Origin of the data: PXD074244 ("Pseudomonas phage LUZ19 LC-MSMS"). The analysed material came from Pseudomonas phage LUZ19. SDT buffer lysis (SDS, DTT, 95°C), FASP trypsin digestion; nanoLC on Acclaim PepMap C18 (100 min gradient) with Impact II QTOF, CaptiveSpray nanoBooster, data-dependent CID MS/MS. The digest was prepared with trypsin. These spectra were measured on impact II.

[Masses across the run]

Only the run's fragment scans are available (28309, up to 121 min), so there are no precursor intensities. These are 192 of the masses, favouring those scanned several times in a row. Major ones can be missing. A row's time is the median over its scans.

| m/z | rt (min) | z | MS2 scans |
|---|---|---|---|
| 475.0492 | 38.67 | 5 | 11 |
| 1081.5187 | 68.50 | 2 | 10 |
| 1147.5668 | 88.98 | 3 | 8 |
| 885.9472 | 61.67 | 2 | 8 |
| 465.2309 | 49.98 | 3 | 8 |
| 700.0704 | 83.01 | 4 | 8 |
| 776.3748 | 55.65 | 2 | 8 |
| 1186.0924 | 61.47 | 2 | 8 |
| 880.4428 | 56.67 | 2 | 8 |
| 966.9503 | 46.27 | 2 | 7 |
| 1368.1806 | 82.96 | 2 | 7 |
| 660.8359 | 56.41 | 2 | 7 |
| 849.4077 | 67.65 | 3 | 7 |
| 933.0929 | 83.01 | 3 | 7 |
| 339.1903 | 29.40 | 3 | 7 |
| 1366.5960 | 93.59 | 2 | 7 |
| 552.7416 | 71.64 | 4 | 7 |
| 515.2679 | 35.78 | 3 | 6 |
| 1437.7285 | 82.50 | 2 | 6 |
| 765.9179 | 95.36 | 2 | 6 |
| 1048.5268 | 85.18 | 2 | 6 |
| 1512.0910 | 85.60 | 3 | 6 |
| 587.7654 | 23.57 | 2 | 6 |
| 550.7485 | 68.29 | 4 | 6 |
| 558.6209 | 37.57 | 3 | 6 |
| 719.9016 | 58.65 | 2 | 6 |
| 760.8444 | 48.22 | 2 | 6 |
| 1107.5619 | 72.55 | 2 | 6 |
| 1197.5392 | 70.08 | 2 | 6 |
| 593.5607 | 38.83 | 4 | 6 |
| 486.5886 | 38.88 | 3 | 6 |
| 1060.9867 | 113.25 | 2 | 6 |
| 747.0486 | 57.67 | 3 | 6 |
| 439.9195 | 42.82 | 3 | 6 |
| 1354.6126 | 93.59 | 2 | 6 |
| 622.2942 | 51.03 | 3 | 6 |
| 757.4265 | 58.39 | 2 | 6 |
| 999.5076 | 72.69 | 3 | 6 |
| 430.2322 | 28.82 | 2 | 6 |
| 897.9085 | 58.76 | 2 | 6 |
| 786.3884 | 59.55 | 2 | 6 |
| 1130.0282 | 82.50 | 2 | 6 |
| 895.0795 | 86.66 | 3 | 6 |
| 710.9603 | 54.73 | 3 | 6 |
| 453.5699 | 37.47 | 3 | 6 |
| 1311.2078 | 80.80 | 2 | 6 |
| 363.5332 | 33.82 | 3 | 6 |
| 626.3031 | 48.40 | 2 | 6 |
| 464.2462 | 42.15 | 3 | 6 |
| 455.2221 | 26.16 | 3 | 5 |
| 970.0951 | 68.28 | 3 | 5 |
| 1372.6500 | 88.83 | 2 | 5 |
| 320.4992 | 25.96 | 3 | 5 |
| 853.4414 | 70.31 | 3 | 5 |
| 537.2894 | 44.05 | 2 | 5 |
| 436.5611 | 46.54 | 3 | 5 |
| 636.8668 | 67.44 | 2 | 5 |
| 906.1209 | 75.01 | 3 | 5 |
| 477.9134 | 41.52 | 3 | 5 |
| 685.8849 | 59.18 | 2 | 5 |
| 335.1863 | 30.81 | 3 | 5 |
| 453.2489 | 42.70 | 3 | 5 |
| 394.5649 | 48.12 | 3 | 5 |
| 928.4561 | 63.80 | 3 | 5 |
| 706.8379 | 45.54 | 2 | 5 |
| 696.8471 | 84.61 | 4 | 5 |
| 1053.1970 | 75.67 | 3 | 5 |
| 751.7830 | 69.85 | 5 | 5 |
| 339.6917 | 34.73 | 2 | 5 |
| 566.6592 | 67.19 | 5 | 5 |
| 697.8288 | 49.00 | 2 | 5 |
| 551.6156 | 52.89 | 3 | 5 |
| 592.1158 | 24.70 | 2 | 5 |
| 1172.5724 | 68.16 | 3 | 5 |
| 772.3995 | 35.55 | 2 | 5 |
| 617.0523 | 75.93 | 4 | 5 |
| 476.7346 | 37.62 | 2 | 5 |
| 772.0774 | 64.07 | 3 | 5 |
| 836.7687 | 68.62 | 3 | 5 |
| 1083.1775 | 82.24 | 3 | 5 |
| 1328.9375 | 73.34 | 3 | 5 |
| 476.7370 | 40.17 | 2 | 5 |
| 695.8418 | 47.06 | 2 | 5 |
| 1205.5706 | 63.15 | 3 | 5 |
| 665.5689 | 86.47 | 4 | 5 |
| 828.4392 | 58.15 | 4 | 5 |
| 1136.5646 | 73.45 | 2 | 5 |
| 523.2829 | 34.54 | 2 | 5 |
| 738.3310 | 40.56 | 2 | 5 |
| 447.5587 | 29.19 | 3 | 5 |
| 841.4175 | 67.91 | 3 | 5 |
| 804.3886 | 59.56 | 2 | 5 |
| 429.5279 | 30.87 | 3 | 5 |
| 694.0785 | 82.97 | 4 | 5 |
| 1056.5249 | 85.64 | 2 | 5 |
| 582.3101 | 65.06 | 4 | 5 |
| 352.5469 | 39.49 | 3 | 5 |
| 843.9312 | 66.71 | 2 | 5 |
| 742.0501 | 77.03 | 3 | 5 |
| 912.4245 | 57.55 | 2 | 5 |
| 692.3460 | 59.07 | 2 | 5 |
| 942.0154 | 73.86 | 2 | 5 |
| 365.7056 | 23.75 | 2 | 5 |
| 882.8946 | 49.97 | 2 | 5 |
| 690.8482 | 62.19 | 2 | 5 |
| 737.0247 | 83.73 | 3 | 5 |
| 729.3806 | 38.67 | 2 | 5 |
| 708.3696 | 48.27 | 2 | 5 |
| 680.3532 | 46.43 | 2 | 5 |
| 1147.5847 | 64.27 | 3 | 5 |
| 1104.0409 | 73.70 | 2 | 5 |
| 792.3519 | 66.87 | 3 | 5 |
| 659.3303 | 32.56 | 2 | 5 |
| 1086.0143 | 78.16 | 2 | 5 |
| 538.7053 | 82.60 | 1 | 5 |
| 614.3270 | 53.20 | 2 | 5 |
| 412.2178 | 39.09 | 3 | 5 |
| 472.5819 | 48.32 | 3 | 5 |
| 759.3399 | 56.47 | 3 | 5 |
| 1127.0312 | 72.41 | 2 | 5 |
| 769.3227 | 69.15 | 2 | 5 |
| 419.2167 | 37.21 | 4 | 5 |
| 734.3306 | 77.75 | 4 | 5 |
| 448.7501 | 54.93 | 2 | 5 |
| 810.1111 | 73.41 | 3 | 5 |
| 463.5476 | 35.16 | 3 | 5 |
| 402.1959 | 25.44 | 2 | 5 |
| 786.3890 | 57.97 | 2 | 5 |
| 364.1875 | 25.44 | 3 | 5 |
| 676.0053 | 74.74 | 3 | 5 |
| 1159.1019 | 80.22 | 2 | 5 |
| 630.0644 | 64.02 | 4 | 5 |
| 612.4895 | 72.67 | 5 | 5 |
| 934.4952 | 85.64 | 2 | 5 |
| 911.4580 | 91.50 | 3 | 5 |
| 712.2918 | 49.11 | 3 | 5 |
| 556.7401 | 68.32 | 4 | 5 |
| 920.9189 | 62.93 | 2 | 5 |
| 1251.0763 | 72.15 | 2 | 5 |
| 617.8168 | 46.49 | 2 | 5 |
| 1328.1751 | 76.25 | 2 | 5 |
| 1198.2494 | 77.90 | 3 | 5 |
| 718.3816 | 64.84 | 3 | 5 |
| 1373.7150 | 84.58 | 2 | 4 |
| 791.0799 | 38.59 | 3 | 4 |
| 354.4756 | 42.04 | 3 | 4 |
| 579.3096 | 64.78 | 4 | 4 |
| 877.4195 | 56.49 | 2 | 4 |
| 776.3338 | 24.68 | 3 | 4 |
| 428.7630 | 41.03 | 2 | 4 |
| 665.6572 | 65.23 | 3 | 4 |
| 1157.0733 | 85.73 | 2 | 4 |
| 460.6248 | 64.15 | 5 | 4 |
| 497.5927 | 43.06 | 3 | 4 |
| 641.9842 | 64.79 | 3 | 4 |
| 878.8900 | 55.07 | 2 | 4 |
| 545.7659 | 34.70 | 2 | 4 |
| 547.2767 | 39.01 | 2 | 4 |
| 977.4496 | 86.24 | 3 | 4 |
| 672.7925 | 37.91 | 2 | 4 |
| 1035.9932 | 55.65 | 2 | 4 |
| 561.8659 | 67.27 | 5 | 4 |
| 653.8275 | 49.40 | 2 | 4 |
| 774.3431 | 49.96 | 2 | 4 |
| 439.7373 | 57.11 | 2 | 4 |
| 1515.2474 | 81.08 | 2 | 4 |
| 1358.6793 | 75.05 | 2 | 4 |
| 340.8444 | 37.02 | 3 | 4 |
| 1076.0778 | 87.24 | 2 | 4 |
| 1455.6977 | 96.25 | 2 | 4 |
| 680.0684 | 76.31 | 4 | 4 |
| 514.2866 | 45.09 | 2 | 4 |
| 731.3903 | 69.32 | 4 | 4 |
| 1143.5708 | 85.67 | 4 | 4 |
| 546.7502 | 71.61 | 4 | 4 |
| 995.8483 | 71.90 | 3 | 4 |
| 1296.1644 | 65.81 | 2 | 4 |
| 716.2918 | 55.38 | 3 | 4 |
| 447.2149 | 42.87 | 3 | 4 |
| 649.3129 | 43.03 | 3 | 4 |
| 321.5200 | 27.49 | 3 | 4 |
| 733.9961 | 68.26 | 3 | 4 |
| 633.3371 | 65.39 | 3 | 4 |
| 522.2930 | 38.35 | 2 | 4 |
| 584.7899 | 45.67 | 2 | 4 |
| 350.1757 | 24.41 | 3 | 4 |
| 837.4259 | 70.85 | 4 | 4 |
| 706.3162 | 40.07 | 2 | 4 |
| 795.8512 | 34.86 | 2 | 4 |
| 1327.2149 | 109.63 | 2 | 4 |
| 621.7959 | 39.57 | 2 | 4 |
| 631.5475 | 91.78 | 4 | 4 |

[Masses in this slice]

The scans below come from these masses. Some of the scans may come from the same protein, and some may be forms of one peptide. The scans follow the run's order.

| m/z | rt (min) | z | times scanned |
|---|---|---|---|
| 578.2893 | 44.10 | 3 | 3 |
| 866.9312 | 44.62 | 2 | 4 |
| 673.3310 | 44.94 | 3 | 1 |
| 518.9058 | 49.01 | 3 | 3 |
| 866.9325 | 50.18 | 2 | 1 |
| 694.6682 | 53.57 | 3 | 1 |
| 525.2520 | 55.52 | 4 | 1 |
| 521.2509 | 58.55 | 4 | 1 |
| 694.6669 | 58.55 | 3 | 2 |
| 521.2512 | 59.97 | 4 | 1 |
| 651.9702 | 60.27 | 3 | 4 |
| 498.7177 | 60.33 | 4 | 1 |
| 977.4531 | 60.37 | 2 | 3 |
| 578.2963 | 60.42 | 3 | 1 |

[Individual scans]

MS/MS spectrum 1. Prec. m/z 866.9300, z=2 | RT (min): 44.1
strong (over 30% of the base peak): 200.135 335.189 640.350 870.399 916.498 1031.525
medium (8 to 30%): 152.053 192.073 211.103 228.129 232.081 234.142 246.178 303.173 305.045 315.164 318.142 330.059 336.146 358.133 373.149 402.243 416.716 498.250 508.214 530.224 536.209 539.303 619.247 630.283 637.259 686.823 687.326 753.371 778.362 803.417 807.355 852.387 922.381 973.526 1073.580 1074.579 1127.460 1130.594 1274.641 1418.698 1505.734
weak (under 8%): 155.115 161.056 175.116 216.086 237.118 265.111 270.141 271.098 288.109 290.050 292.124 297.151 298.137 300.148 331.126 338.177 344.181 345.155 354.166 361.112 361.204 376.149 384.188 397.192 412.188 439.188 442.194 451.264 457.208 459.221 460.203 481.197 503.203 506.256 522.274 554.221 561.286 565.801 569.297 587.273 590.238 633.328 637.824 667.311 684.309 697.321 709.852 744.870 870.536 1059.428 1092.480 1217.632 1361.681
Ions assigned:
175.116	y1 +R
303.173	y2 +Q
402.243	y3 +V
539.303	y4 +H
640.350	y5 +T
803.417	y6 +Y
916.498	y7 +L
1031.525	y8 +D
1130.594	y9 +V
565.801	y9(2+)
1217.632	y10 +S
1274.641	y11 +G
637.824	y11(2+)
1361.681	y12 +S
1418.698	y13 +G
709.852	y13(2+)
1505.734	y14 +S
753.371	y14(2+)
315.164	b3 +NLS
459.221	b5 +GS
522.274	y4-NH3
297.151	b3-H2O
298.137	b3-NH3
442.194	b5-NH3
Assignment: NLSGSGSVDLYTHVQR
Match confidence: 0.99
Protein: Head-tail connector protein (gp30, A9J7B4)

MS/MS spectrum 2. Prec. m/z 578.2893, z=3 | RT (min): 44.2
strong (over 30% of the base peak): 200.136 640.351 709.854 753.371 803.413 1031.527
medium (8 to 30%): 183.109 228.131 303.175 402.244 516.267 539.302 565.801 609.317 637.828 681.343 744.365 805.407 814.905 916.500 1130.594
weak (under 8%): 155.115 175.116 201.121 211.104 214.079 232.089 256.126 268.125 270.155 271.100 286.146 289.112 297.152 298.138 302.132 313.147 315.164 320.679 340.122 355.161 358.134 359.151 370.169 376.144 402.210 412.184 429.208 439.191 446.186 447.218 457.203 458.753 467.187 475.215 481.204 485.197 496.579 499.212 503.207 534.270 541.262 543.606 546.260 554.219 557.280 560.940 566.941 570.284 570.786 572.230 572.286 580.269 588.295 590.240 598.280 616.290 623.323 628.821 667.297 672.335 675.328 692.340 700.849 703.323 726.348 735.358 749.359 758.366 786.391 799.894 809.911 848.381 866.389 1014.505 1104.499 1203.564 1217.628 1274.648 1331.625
The same neutral mass as scan 1, at another charge and at about the same time. Recurring here: that scan's y8, y9, y9(2+), y10, y11, y11(2+), y13(2+) and y14(2+).
Ions assigned:
175.116	y1 +R
303.175	y2 +Q
402.244	y3 +V
539.302	y4 +H
270.155	y4(2+)
640.351	y5 +T
320.679	y5(2+)
803.413	y6 +Y
402.210	y6(2+)
916.500	y7 +L
458.753	y7(2+)
1031.527	y8 +D
516.267	y8(2+)
1130.594	y9 +V
565.801	y9(2+)
1217.628	y10 +S
609.317	y10(2+)
1274.648	y11 +G
637.828	y11(2+)
681.343	y12(2+) +S
709.854	y13(2+) +G
753.371	y14(2+) +S
809.911	y15(2+) +L
228.131	b2 +NL
315.164	b3 +S
1331.625	b13
623.323	y5-NH3
786.391	y6-NH3
1014.505	y8-NH3
628.821	y11-H2O(2+)
672.335	y12-H2O(2+)
700.849	y13-H2O(2+)
744.365	y14-H2O(2+)
297.152	b3-H2O
298.138	b3-NH3
355.161	b4-NH3
499.212	b6-NH3
572.286	parent-H2O(3+)
289.112	internal-SGSG
302.132	internal-SVD
Assignment: NLSGSGSVDLYTHVQR
Match confidence: 0.99
Protein: Head-tail connector protein (gp30, A9J7B4)

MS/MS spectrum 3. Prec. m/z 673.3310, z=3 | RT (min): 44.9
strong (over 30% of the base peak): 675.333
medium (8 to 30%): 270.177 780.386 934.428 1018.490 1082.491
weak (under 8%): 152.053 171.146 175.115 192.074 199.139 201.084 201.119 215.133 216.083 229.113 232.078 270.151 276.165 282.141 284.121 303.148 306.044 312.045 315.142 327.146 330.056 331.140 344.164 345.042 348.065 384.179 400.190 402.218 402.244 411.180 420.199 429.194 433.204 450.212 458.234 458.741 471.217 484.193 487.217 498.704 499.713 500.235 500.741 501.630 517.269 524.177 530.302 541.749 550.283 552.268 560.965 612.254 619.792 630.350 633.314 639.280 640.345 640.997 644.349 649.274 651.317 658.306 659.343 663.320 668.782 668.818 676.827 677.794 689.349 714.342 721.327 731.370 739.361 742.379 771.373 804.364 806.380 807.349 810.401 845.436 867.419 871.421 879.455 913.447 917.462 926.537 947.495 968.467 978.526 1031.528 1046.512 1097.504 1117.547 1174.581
Against scan 2, this peptide measures about 285.13 Da heavier. The peaks in common include scan 2's y1, y3, y4(2+), y5, y7(2+) and y8.
Ions assigned:
175.115	y1 +R
402.244	y3 +VQ
270.151	y4(2+) +H
640.345	y5 +T
458.741	y7(2+) +LY
1031.528	y8 +D
867.419	y16(2+)
400.190	b4
913.447	b18-H2O(2+)
Assignment: AGRN[+0.9840]LSGSGSVDLYTHVQR
Match confidence: 0.55
Protein: Head-tail connector protein (gp30, A9J7B4), if the peptide is right

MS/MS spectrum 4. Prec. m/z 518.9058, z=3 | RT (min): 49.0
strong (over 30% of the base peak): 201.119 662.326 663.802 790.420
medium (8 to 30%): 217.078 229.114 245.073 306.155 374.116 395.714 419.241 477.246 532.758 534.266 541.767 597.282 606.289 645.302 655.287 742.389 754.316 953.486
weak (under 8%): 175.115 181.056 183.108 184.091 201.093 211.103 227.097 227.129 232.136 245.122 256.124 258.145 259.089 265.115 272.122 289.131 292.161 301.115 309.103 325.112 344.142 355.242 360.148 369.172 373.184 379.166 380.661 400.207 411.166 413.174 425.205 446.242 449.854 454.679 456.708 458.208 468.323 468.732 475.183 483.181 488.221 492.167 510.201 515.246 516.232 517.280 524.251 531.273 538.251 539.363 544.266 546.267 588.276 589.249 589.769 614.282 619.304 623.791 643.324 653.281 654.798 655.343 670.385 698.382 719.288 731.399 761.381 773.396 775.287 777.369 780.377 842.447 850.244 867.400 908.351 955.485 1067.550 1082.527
Ions assigned:
306.155	y2 +MR
419.241	y3 +L
534.266	y4 +D
662.326	y5 +Q
790.420	y6 +K
395.714	y6(2+)
953.486	y7 +Y
477.246	y7(2+)
1082.527	y8 +E
541.767	y8(2+)
606.289	y9(2+) +E
663.802	y10(2+) +D
229.114	b2 +DL
344.142	b3 +D
289.131	y2-NH3
645.302	y5-NH3
773.396	y6-NH3
468.732	y7-NH3(2+)
532.758	y8-H2O(2+)
597.282	y9-H2O(2+)
654.798	y10-H2O(2+)
655.287	y10-NH3(2+)
259.089	internal-EE
374.116	internal-DEE
Assignment: DLDEEYKQDLMR
Match confidence: 0.99
Protein: Head-tail connector protein (gp30, A9J7B4)

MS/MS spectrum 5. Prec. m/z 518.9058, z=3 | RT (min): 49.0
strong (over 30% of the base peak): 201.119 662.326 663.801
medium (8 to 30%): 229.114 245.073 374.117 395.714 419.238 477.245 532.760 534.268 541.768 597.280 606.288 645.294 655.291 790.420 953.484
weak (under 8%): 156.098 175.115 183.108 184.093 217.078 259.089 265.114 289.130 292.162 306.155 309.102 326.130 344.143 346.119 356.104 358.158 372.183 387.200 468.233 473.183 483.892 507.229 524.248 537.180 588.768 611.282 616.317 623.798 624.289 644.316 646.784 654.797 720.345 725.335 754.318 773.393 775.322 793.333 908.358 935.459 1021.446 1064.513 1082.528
Same precursor as scan 4 and at about the same time. The peaks in common include scan 4's y6, y6(2+), y7, y7(2+), y8, y8(2+), y9(2+) and y10(2+).
Ions assigned:
306.155	y2 +MR
419.238	y3 +L
534.268	y4 +D
662.326	y5 +Q
790.420	y6 +K
395.714	y6(2+)
953.484	y7 +Y
477.245	y7(2+)
1082.528	y8 +E
541.768	y8(2+)
606.288	y9(2+) +E
663.801	y10(2+) +D
720.345	y11(2+) +L
229.114	b2 +DL
344.143	b3 +D
473.183	b4 +E
1021.446	b8
289.130	y2-NH3
644.316	y5-H2O
645.294	y5-NH3
773.393	y6-NH3
387.200	y6-NH3(2+)
468.233	y7-H2O(2+)
1064.513	y8-H2O
532.760	y8-H2O(2+)
597.280	y9-H2O(2+)
654.797	y10-H2O(2+)
655.291	y10-NH3(2+)
326.130	b3-H2O
259.089	internal-EE
292.162	internal-YK
358.158	internal-LDE
372.183	internal-KQD
374.117	internal-DEE
537.180	internal-DEEY
Assignment: DLDEEYKQDLMR
Match confidence: 0.99
Protein: Head-tail connector protein (gp30, A9J7B4)

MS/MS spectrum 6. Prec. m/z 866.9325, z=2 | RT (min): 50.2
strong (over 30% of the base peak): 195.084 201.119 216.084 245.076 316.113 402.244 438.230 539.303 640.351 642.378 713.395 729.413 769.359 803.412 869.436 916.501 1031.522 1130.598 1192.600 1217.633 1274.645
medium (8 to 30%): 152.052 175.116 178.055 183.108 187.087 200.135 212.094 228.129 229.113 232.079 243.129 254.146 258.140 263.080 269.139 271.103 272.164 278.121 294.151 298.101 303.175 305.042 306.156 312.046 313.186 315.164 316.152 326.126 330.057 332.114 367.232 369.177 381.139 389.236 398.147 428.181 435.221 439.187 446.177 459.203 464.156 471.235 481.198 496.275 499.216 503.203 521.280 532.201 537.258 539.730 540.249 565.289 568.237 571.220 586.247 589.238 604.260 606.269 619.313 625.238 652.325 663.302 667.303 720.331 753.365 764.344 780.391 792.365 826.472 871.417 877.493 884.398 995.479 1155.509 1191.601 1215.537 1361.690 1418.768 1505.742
The same neutral mass as scan 2, at another charge, but 6 min later. Shared peaks include scan 2's y5, y6, y7, y8, y9, y10, y11 and y14(2+).
Ions assigned:
175.116	y1 +R
303.175	y2 +Q
402.244	y3 +V
539.303	y4 +H
640.351	y5 +T
803.412	y6 +Y
916.501	y7 +L
1031.522	y8 +D
1130.598	y9 +V
1217.633	y10 +S
1274.645	y11 +G
1361.690	y12 +S
1505.742	y14 +SG
753.365	y14(2+)
315.164	b3 +NLS
499.216	b6-NH3
586.247	b7-NH3
Assignment: NLSGSGSVDLYTHVQR
Match confidence: 0.99
Protein: Head-tail connector protein (gp30, A9J7B4)

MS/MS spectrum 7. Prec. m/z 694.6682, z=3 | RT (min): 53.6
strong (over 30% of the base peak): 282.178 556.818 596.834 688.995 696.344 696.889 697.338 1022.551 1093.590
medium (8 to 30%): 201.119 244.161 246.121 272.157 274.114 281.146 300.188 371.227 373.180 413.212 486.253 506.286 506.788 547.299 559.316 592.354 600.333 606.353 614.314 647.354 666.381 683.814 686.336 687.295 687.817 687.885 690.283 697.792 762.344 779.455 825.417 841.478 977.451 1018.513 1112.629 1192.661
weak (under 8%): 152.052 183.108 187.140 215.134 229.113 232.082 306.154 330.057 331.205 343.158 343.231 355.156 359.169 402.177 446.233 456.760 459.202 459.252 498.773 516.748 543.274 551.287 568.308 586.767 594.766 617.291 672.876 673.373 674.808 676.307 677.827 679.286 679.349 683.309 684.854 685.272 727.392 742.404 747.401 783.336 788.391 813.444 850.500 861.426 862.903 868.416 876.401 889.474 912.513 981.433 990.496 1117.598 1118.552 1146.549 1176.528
Ions assigned:
331.205	y3 +GVR
446.233	y4 +D
559.316	y5 +I
825.417	y7 +HE
413.212	y7(2+)
551.287	y9(2+) +LY
862.903	y14(2+)
977.451	y17(2+) +GTA
981.433	b9
762.344	b13(2+)
876.401	b15(2+) +ID
688.995	parent-NH3(3+)
Assignment: KGTAMEYAELYHEIDGVR
Match confidence: 0.90
Protein: Head-tail connector protein (gp30, A9J7B4)

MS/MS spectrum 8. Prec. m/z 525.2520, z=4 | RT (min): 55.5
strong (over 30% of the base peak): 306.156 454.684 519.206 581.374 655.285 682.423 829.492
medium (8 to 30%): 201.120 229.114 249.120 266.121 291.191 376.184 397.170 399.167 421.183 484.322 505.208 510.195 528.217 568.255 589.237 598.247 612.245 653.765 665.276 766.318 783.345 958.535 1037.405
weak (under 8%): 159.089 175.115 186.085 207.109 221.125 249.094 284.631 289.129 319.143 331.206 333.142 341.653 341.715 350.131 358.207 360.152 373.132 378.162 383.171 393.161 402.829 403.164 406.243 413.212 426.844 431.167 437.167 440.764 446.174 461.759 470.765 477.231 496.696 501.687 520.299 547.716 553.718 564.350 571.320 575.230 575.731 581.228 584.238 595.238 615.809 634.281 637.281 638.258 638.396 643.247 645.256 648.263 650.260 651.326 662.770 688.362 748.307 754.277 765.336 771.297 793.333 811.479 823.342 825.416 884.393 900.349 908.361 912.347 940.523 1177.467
Relative to scan 7, this peptide measures about 16.00 Da heavier. Recurring here: that scan's y3, y7 and y7(2+). Shifted by that mass, divided by the ion's charge: that scan's b15(2+) to 884.393.
Ions assigned:
175.115	y1 +R
331.206	y3 +GV
688.362	y6 +EID
825.416	y7 +H
413.212	y7(2+)
615.809	y10(2+) +ELY
651.326	y11(2+) +A
358.207	b4
634.281	b6 +M[+15.9949]E
637.281	b11(2+)
884.393	b15(2+)
Assignment: KGTAM[+15.9949]EYAELYHEIDGVR
Match confidence: 0.90
Protein: Head-tail connector protein (gp30, A9J7B4)

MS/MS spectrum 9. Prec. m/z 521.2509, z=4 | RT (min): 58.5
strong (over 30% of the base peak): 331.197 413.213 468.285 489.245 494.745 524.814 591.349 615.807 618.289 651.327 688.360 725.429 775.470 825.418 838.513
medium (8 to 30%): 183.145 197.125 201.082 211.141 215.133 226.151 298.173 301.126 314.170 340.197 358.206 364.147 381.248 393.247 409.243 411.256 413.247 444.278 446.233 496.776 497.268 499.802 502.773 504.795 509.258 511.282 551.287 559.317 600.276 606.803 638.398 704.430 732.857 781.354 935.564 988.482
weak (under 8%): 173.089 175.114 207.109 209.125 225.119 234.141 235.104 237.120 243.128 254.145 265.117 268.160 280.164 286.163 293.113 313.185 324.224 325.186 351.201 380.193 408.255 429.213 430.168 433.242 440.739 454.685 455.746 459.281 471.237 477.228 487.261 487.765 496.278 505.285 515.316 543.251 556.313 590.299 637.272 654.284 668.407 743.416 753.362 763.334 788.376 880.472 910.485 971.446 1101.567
Same neutral mass as scan 7, at another charge, but 5 min later. Shared peaks include scan 7's y4, y5, y7, y7(2+) and y9(2+).
Ions assigned:
446.233	y4
559.317	y5 +I
280.164	y5(2+)
688.360	y6 +E
825.418	y7 +H
413.213	y7(2+)
988.482	y8 +Y
494.745	y8(2+)
1101.567	y9 +L
551.287	y9(2+)
615.807	y10(2+) +E
651.327	y11(2+) +A
732.857	y12(2+) +Y
358.206	b4
489.245	b5 +M
618.289	b6 +E
781.354	b7 +Y
429.213	y4-NH3
971.446	y8-NH3
606.803	y10-H2O(2+)
788.376	y13-H2O(2+)
340.197	b4-H2O
471.237	b5-H2O
600.276	b6-H2O
763.334	b7-H2O
590.299	a6
753.362	a7
314.170	internal-AEL
364.147	internal-EYA
380.193	internal-HEI
430.168	internal-YHE
543.251	internal-ELYH
Assignment: KGTAMEYAELYHEIDGVR
Match confidence: 0.99
Protein: Head-tail connector protein (gp30, A9J7B4)

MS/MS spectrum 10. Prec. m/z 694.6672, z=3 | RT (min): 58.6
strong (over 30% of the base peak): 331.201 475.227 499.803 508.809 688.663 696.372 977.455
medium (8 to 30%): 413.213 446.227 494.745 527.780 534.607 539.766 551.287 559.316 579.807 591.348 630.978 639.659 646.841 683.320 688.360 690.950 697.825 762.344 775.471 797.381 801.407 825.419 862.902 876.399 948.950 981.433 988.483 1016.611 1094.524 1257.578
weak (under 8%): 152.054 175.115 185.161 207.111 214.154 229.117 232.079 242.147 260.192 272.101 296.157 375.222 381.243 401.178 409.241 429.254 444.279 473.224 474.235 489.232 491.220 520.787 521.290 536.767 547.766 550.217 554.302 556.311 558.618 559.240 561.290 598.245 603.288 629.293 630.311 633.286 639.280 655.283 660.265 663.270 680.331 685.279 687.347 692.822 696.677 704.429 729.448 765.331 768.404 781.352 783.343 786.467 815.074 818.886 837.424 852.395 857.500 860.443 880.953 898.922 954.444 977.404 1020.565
The same precursor as scan 7, but 5 min later. Recurring here: scan 7's b13(2+), b15(2+), y5, y7, y7(2+), y9(2+), y14(2+) and y17(2+).
Ions assigned:
559.316	y5
688.360	y6 +E
825.419	y7 +H
413.213	y7(2+)
988.483	y8 +Y
494.745	y8(2+)
551.287	y9(2+) +L
797.381	y13(2+)
862.902	y14(2+) +M
948.950	y16(2+) +TA
977.455	y17(2+) +G
781.352	b7
852.395	b8 +A
981.433	b9 +E
491.220	b9(2+)
1094.524	b10 +L
547.766	b10(2+)
1257.578	b11 +Y
629.293	b11(2+)
697.825	b12(2+) +H
762.344	b13(2+) +E
818.886	b14(2+) +I
876.399	b15(2+) +D
954.444	b17(2+) +GV
688.663	parent-H2O(3+)
229.117	internal-ID
Assignment: KGTAMEYAELYHEIDGVR
Match confidence: 0.99
Protein: Head-tail connector protein (gp30, A9J7B4)

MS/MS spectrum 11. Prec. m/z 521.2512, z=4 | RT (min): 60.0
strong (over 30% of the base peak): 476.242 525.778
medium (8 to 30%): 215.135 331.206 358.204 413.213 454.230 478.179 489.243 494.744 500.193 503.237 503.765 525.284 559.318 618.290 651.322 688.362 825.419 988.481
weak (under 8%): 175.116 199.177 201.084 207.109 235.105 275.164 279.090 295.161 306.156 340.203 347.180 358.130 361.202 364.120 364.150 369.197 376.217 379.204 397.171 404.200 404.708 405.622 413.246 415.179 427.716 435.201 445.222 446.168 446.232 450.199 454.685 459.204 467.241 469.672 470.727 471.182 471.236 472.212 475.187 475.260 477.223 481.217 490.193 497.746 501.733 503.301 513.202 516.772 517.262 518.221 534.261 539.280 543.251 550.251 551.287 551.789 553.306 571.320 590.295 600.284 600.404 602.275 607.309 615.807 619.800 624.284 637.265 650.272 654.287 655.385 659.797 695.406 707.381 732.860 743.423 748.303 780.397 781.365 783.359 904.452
The same precursor as scan 9. Recurring here: that scan's y7, y7(2+), y8, y8(2+), y9(2+), y10(2+), y11(2+) and y12(2+).
Ions assigned:
175.116	y1 +R
331.206	y3 +GV
446.232	y4 +D
559.318	y5 +I
688.362	y6 +E
825.419	y7 +H
413.213	y7(2+)
988.481	y8 +Y
494.744	y8(2+)
551.287	y9(2+) +L
615.807	y10(2+) +E
651.322	y11(2+) +A
732.860	y12(2+) +Y
358.204	b4
489.243	b5 +M
618.290	b6 +E
471.236	b5-H2O
600.284	b6-H2O
590.295	a6
364.150	internal-EYA
415.179	internal-EIDG
543.251	internal-ELYH
551.789	y9(2+) isotope
Assignment: KGTAMEYAELYHEIDGVR
Match confidence: 0.99
Protein: Head-tail connector protein (gp30, A9J7B4)

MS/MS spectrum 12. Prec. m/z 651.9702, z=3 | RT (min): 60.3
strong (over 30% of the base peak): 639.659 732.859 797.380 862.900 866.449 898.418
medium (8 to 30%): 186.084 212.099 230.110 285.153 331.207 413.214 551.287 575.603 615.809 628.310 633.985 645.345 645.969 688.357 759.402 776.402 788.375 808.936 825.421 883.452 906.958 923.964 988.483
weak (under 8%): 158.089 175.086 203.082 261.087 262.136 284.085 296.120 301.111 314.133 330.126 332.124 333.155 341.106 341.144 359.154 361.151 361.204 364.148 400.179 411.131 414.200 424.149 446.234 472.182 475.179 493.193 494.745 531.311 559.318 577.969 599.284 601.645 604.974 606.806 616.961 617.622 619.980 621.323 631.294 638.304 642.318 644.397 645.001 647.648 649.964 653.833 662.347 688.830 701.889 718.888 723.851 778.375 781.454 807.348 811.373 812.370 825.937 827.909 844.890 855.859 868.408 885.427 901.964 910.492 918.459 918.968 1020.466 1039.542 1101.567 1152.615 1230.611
Against scan 9, this peptide measures about 128.09 Da lighter. Shared peaks include that scan's y7, y7(2+), y8, y8(2+), y9, y9(2+), y10(2+) and y12(2+). Moved by the same mass: scan 9's b5 to 361.151 (b4 here).
Ions assigned:
331.207	y3 +GVR
446.234	y4 +D
559.318	y5 +I
688.357	y6 +E
825.421	y7 +H
413.214	y7(2+)
988.483	y8 +Y
494.745	y8(2+)
1101.567	y9 +L
551.287	y9(2+)
1230.611	y10 +E
615.809	y10(2+)
732.859	y12(2+) +YA
797.380	y13(2+) +E
862.900	y14(2+) +M
575.603	y14(3+)
898.418	y15(2+) +A
599.284	y15(3+)
230.110	b3 +GTA
361.151	b4 +M
606.806	y10-H2O(2+)
642.318	y11-H2O(2+)
723.851	y12-H2O(2+)
788.375	y13-H2O(2+)
472.182	b5-H2O
645.969	parent-H2O(3+)
332.124	internal-AME
364.148	internal-EYA
493.193	internal-EYAE
Assignment: GTAMEYAELYHEIDGVR
Match confidence: 0.99
Protein: Head-tail connector protein (gp30, A9J7B4)

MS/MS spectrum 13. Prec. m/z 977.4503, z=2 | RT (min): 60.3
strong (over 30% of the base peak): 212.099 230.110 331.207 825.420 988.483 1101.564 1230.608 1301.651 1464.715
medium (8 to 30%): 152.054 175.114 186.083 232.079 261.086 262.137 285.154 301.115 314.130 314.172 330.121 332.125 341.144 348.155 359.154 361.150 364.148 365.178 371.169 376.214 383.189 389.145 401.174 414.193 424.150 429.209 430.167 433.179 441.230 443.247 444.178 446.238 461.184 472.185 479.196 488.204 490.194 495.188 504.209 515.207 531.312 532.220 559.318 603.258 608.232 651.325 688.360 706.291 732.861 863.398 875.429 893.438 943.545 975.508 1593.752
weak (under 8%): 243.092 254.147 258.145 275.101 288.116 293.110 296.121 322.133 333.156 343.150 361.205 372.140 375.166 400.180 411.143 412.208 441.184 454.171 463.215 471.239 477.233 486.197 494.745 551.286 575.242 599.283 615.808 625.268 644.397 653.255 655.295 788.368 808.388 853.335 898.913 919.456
The same neutral mass as scan 12, in a different charge state and at about the same time. Shared peaks include scan 12's y7, y8, y8(2+), y9, y9(2+), y10, y10(2+) and y12(2+).
Ions assigned:
331.207	y3 +GVR
446.238	y4 +D
559.318	y5 +I
688.360	y6 +E
825.420	y7 +H
988.483	y8 +Y
494.745	y8(2+)
1101.564	y9 +L
551.286	y9(2+)
1230.608	y10 +E
615.808	y10(2+)
1301.651	y11 +A
651.325	y11(2+)
1464.715	y12 +Y
732.861	y12(2+)
1593.752	y13 +E
230.110	b3 +GTA
361.150	b4 +M
490.194	b5 +E
653.255	b6 +Y
853.335	b8 +AE
429.209	y4-NH3
808.388	y7-NH3
788.368	y13-H2O(2+)
212.099	b3-H2O
472.185	b5-H2O
706.291	b7-H2O
333.156	a4
275.101	internal-EY-H2O
293.110	internal-EY
314.172	internal-AEL
332.125	internal-AME
364.148	internal-EYA
424.150	internal-MEY
430.167	internal-YHE
477.233	internal-YAEL
495.188	internal-AMEY
Assignment: GTAMEYAELYHEIDGVR
Match confidence: 0.99
Protein: Head-tail connector protein (gp30, A9J7B4)

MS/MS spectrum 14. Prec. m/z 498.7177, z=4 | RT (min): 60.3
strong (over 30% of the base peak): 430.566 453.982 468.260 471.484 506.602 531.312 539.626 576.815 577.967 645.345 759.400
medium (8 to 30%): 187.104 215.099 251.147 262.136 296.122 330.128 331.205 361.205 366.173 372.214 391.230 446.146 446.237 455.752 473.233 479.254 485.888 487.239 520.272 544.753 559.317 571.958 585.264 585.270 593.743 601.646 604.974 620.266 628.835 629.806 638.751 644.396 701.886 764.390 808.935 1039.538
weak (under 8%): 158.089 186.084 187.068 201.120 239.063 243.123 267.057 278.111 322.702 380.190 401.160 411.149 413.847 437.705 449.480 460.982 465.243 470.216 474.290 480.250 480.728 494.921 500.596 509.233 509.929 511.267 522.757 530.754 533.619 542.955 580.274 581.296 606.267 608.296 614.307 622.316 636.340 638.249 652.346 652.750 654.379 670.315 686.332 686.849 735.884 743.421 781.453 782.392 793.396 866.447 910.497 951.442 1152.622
Ions assigned:
331.205	y3 +GVR
446.237	y4 +D
559.317	y5 +I
670.315	y11(2+)
652.750	b11(2+)
Assignment: GTAMEYAELYHEIDGVR and a potassium ion in place of a proton (+37.956 Da), position not fixed by the fragments
Match confidence: 0.35
Protein: Head-tail connector protein (gp30, A9J7B4), if the peptide is right

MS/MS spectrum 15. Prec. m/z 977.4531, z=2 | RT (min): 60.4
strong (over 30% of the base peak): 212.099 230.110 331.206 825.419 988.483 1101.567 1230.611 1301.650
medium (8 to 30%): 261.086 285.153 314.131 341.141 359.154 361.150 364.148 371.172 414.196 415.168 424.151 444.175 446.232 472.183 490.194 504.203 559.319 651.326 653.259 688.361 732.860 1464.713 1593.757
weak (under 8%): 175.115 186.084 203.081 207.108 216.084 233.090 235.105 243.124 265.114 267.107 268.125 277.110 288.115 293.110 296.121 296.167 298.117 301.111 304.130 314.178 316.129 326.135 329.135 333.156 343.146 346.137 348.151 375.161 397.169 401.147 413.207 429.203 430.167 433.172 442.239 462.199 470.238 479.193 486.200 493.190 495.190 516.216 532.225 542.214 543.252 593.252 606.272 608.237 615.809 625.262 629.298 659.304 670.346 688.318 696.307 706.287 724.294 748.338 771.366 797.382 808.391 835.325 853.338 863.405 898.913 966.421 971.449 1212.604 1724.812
Same neutral mass as scan 12, at another charge and at about the same time. The peaks in common include that scan's y6, y7, y8, y9, y10, y10(2+), y12(2+) and y13(2+).
Ions assigned:
175.115	y1 +R
331.206	y3 +GV
446.232	y4 +D
559.319	y5 +I
688.361	y6 +E
825.419	y7 +H
988.483	y8 +Y
1101.567	y9 +L
1230.611	y10 +E
615.809	y10(2+)
1301.650	y11 +A
651.326	y11(2+)
1464.713	y12 +Y
732.860	y12(2+)
1593.757	y13 +E
797.382	y13(2+)
1724.812	y14 +M
230.110	b3 +GTA
361.150	b4 +M
490.194	b5 +E
653.259	b6 +Y
724.294	b7 +A
853.338	b8 +E
966.421	b9 +L
314.178	y3-NH3
429.203	y4-NH3
670.346	y6-H2O
808.391	y7-NH3
971.449	y8-NH3
1212.604	y10-H2O
212.099	b3-H2O
343.146	b4-H2O
472.183	b5-H2O
706.287	b7-H2O
835.325	b8-H2O
333.156	a4
462.199	a5
625.262	a6
267.107	internal-HE
304.130	internal-TAM
346.137	internal-EYA-H2O
364.148	internal-EYA
424.151	internal-MEY
433.172	internal-TAME
493.190	internal-EYAE
495.190	internal-AMEY
543.252	internal-ELYH
Assignment: GTAMEYAELYHEIDGVR
Match confidence: 0.99
Protein: Head-tail connector protein (gp30, A9J7B4)

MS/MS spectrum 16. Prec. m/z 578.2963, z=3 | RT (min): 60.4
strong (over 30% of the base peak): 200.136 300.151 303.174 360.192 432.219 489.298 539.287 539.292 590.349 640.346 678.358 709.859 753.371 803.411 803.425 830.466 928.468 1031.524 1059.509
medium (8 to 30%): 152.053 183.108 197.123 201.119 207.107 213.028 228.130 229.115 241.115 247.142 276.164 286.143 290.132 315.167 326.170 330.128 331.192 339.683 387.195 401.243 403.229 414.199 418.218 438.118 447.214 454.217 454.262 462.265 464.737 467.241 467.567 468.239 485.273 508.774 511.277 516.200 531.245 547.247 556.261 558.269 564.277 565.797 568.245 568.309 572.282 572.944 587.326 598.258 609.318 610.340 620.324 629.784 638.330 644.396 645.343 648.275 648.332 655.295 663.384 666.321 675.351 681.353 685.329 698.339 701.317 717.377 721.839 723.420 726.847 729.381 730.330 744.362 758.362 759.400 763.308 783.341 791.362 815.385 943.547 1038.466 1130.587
The same neutral mass as scan 6, in a different charge state, but 10 min later. The peaks in common include that scan's b3, y2, y5, y6, y8, y9 and y14(2+).
Ions assigned:
303.174	y2 +QR
640.346	y5 +THV
803.411	y6 +Y
1031.524	y8 +DL
1130.587	y9 +V
565.797	y9(2+)
609.318	y10(2+) +S
681.353	y12(2+) +SG
709.859	y13(2+) +G
753.371	y14(2+) +S
228.130	b2 +NL
315.167	b3 +S
666.321	b13(2+)
744.362	y14-H2O(2+)
200.136	a2
572.282	parent-H2O(3+)
Assignment: NLSGSGSVDLYTHVQR
Match confidence: 0.90
Protein: Head-tail connector protein (gp30, A9J7B4)

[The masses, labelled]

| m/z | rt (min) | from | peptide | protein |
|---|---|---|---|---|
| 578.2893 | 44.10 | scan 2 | NLSGSGSVDLYTHVQR | gp30 |
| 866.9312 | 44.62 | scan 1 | NLSGSGSVDLYTHVQR | gp30 |
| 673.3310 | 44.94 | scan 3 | AGRN[+0.9840]LSGSGSVDLYTHVQR (uncertain) | gp30, if the peptide is right |
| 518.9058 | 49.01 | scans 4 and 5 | DLDEEYKQDLMR | gp30 |
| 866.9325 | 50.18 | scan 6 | NLSGSGSVDLYTHVQR | gp30 |
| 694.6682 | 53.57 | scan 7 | KGTAMEYAELYHEIDGVR | gp30 |
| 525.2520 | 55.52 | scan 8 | KGTAM[+15.9949]EYAELYHEIDGVR | gp30 |
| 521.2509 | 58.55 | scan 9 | KGTAMEYAELYHEIDGVR | gp30 |
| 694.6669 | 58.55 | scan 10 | KGTAMEYAELYHEIDGVR | gp30 |
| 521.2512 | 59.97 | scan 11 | KGTAMEYAELYHEIDGVR | gp30 |
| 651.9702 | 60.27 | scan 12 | GTAMEYAELYHEIDGVR | gp30 |
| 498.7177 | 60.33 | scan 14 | GTAMEYAELYHEIDGVR plus a potassium ion in place of a proton (+37.956 Da), site not determined (only a guess) | gp30, if the peptide is right |
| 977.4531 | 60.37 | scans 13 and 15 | GTAMEYAELYHEIDGVR | gp30 |
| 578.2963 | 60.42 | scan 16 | NLSGSGSVDLYTHVQR | gp30 |

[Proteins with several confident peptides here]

- Scans 1, 2, 4, 5, 6, 7, 8, 9, 10, 11, 12, 13, 15 and 16: 4 peptides of Head-tail connector protein (gp30, A9J7B4). These scans cover residues 176-187, 191-206 and 208-225 of its 510 residues. Scans 3 and 14 may belong here too.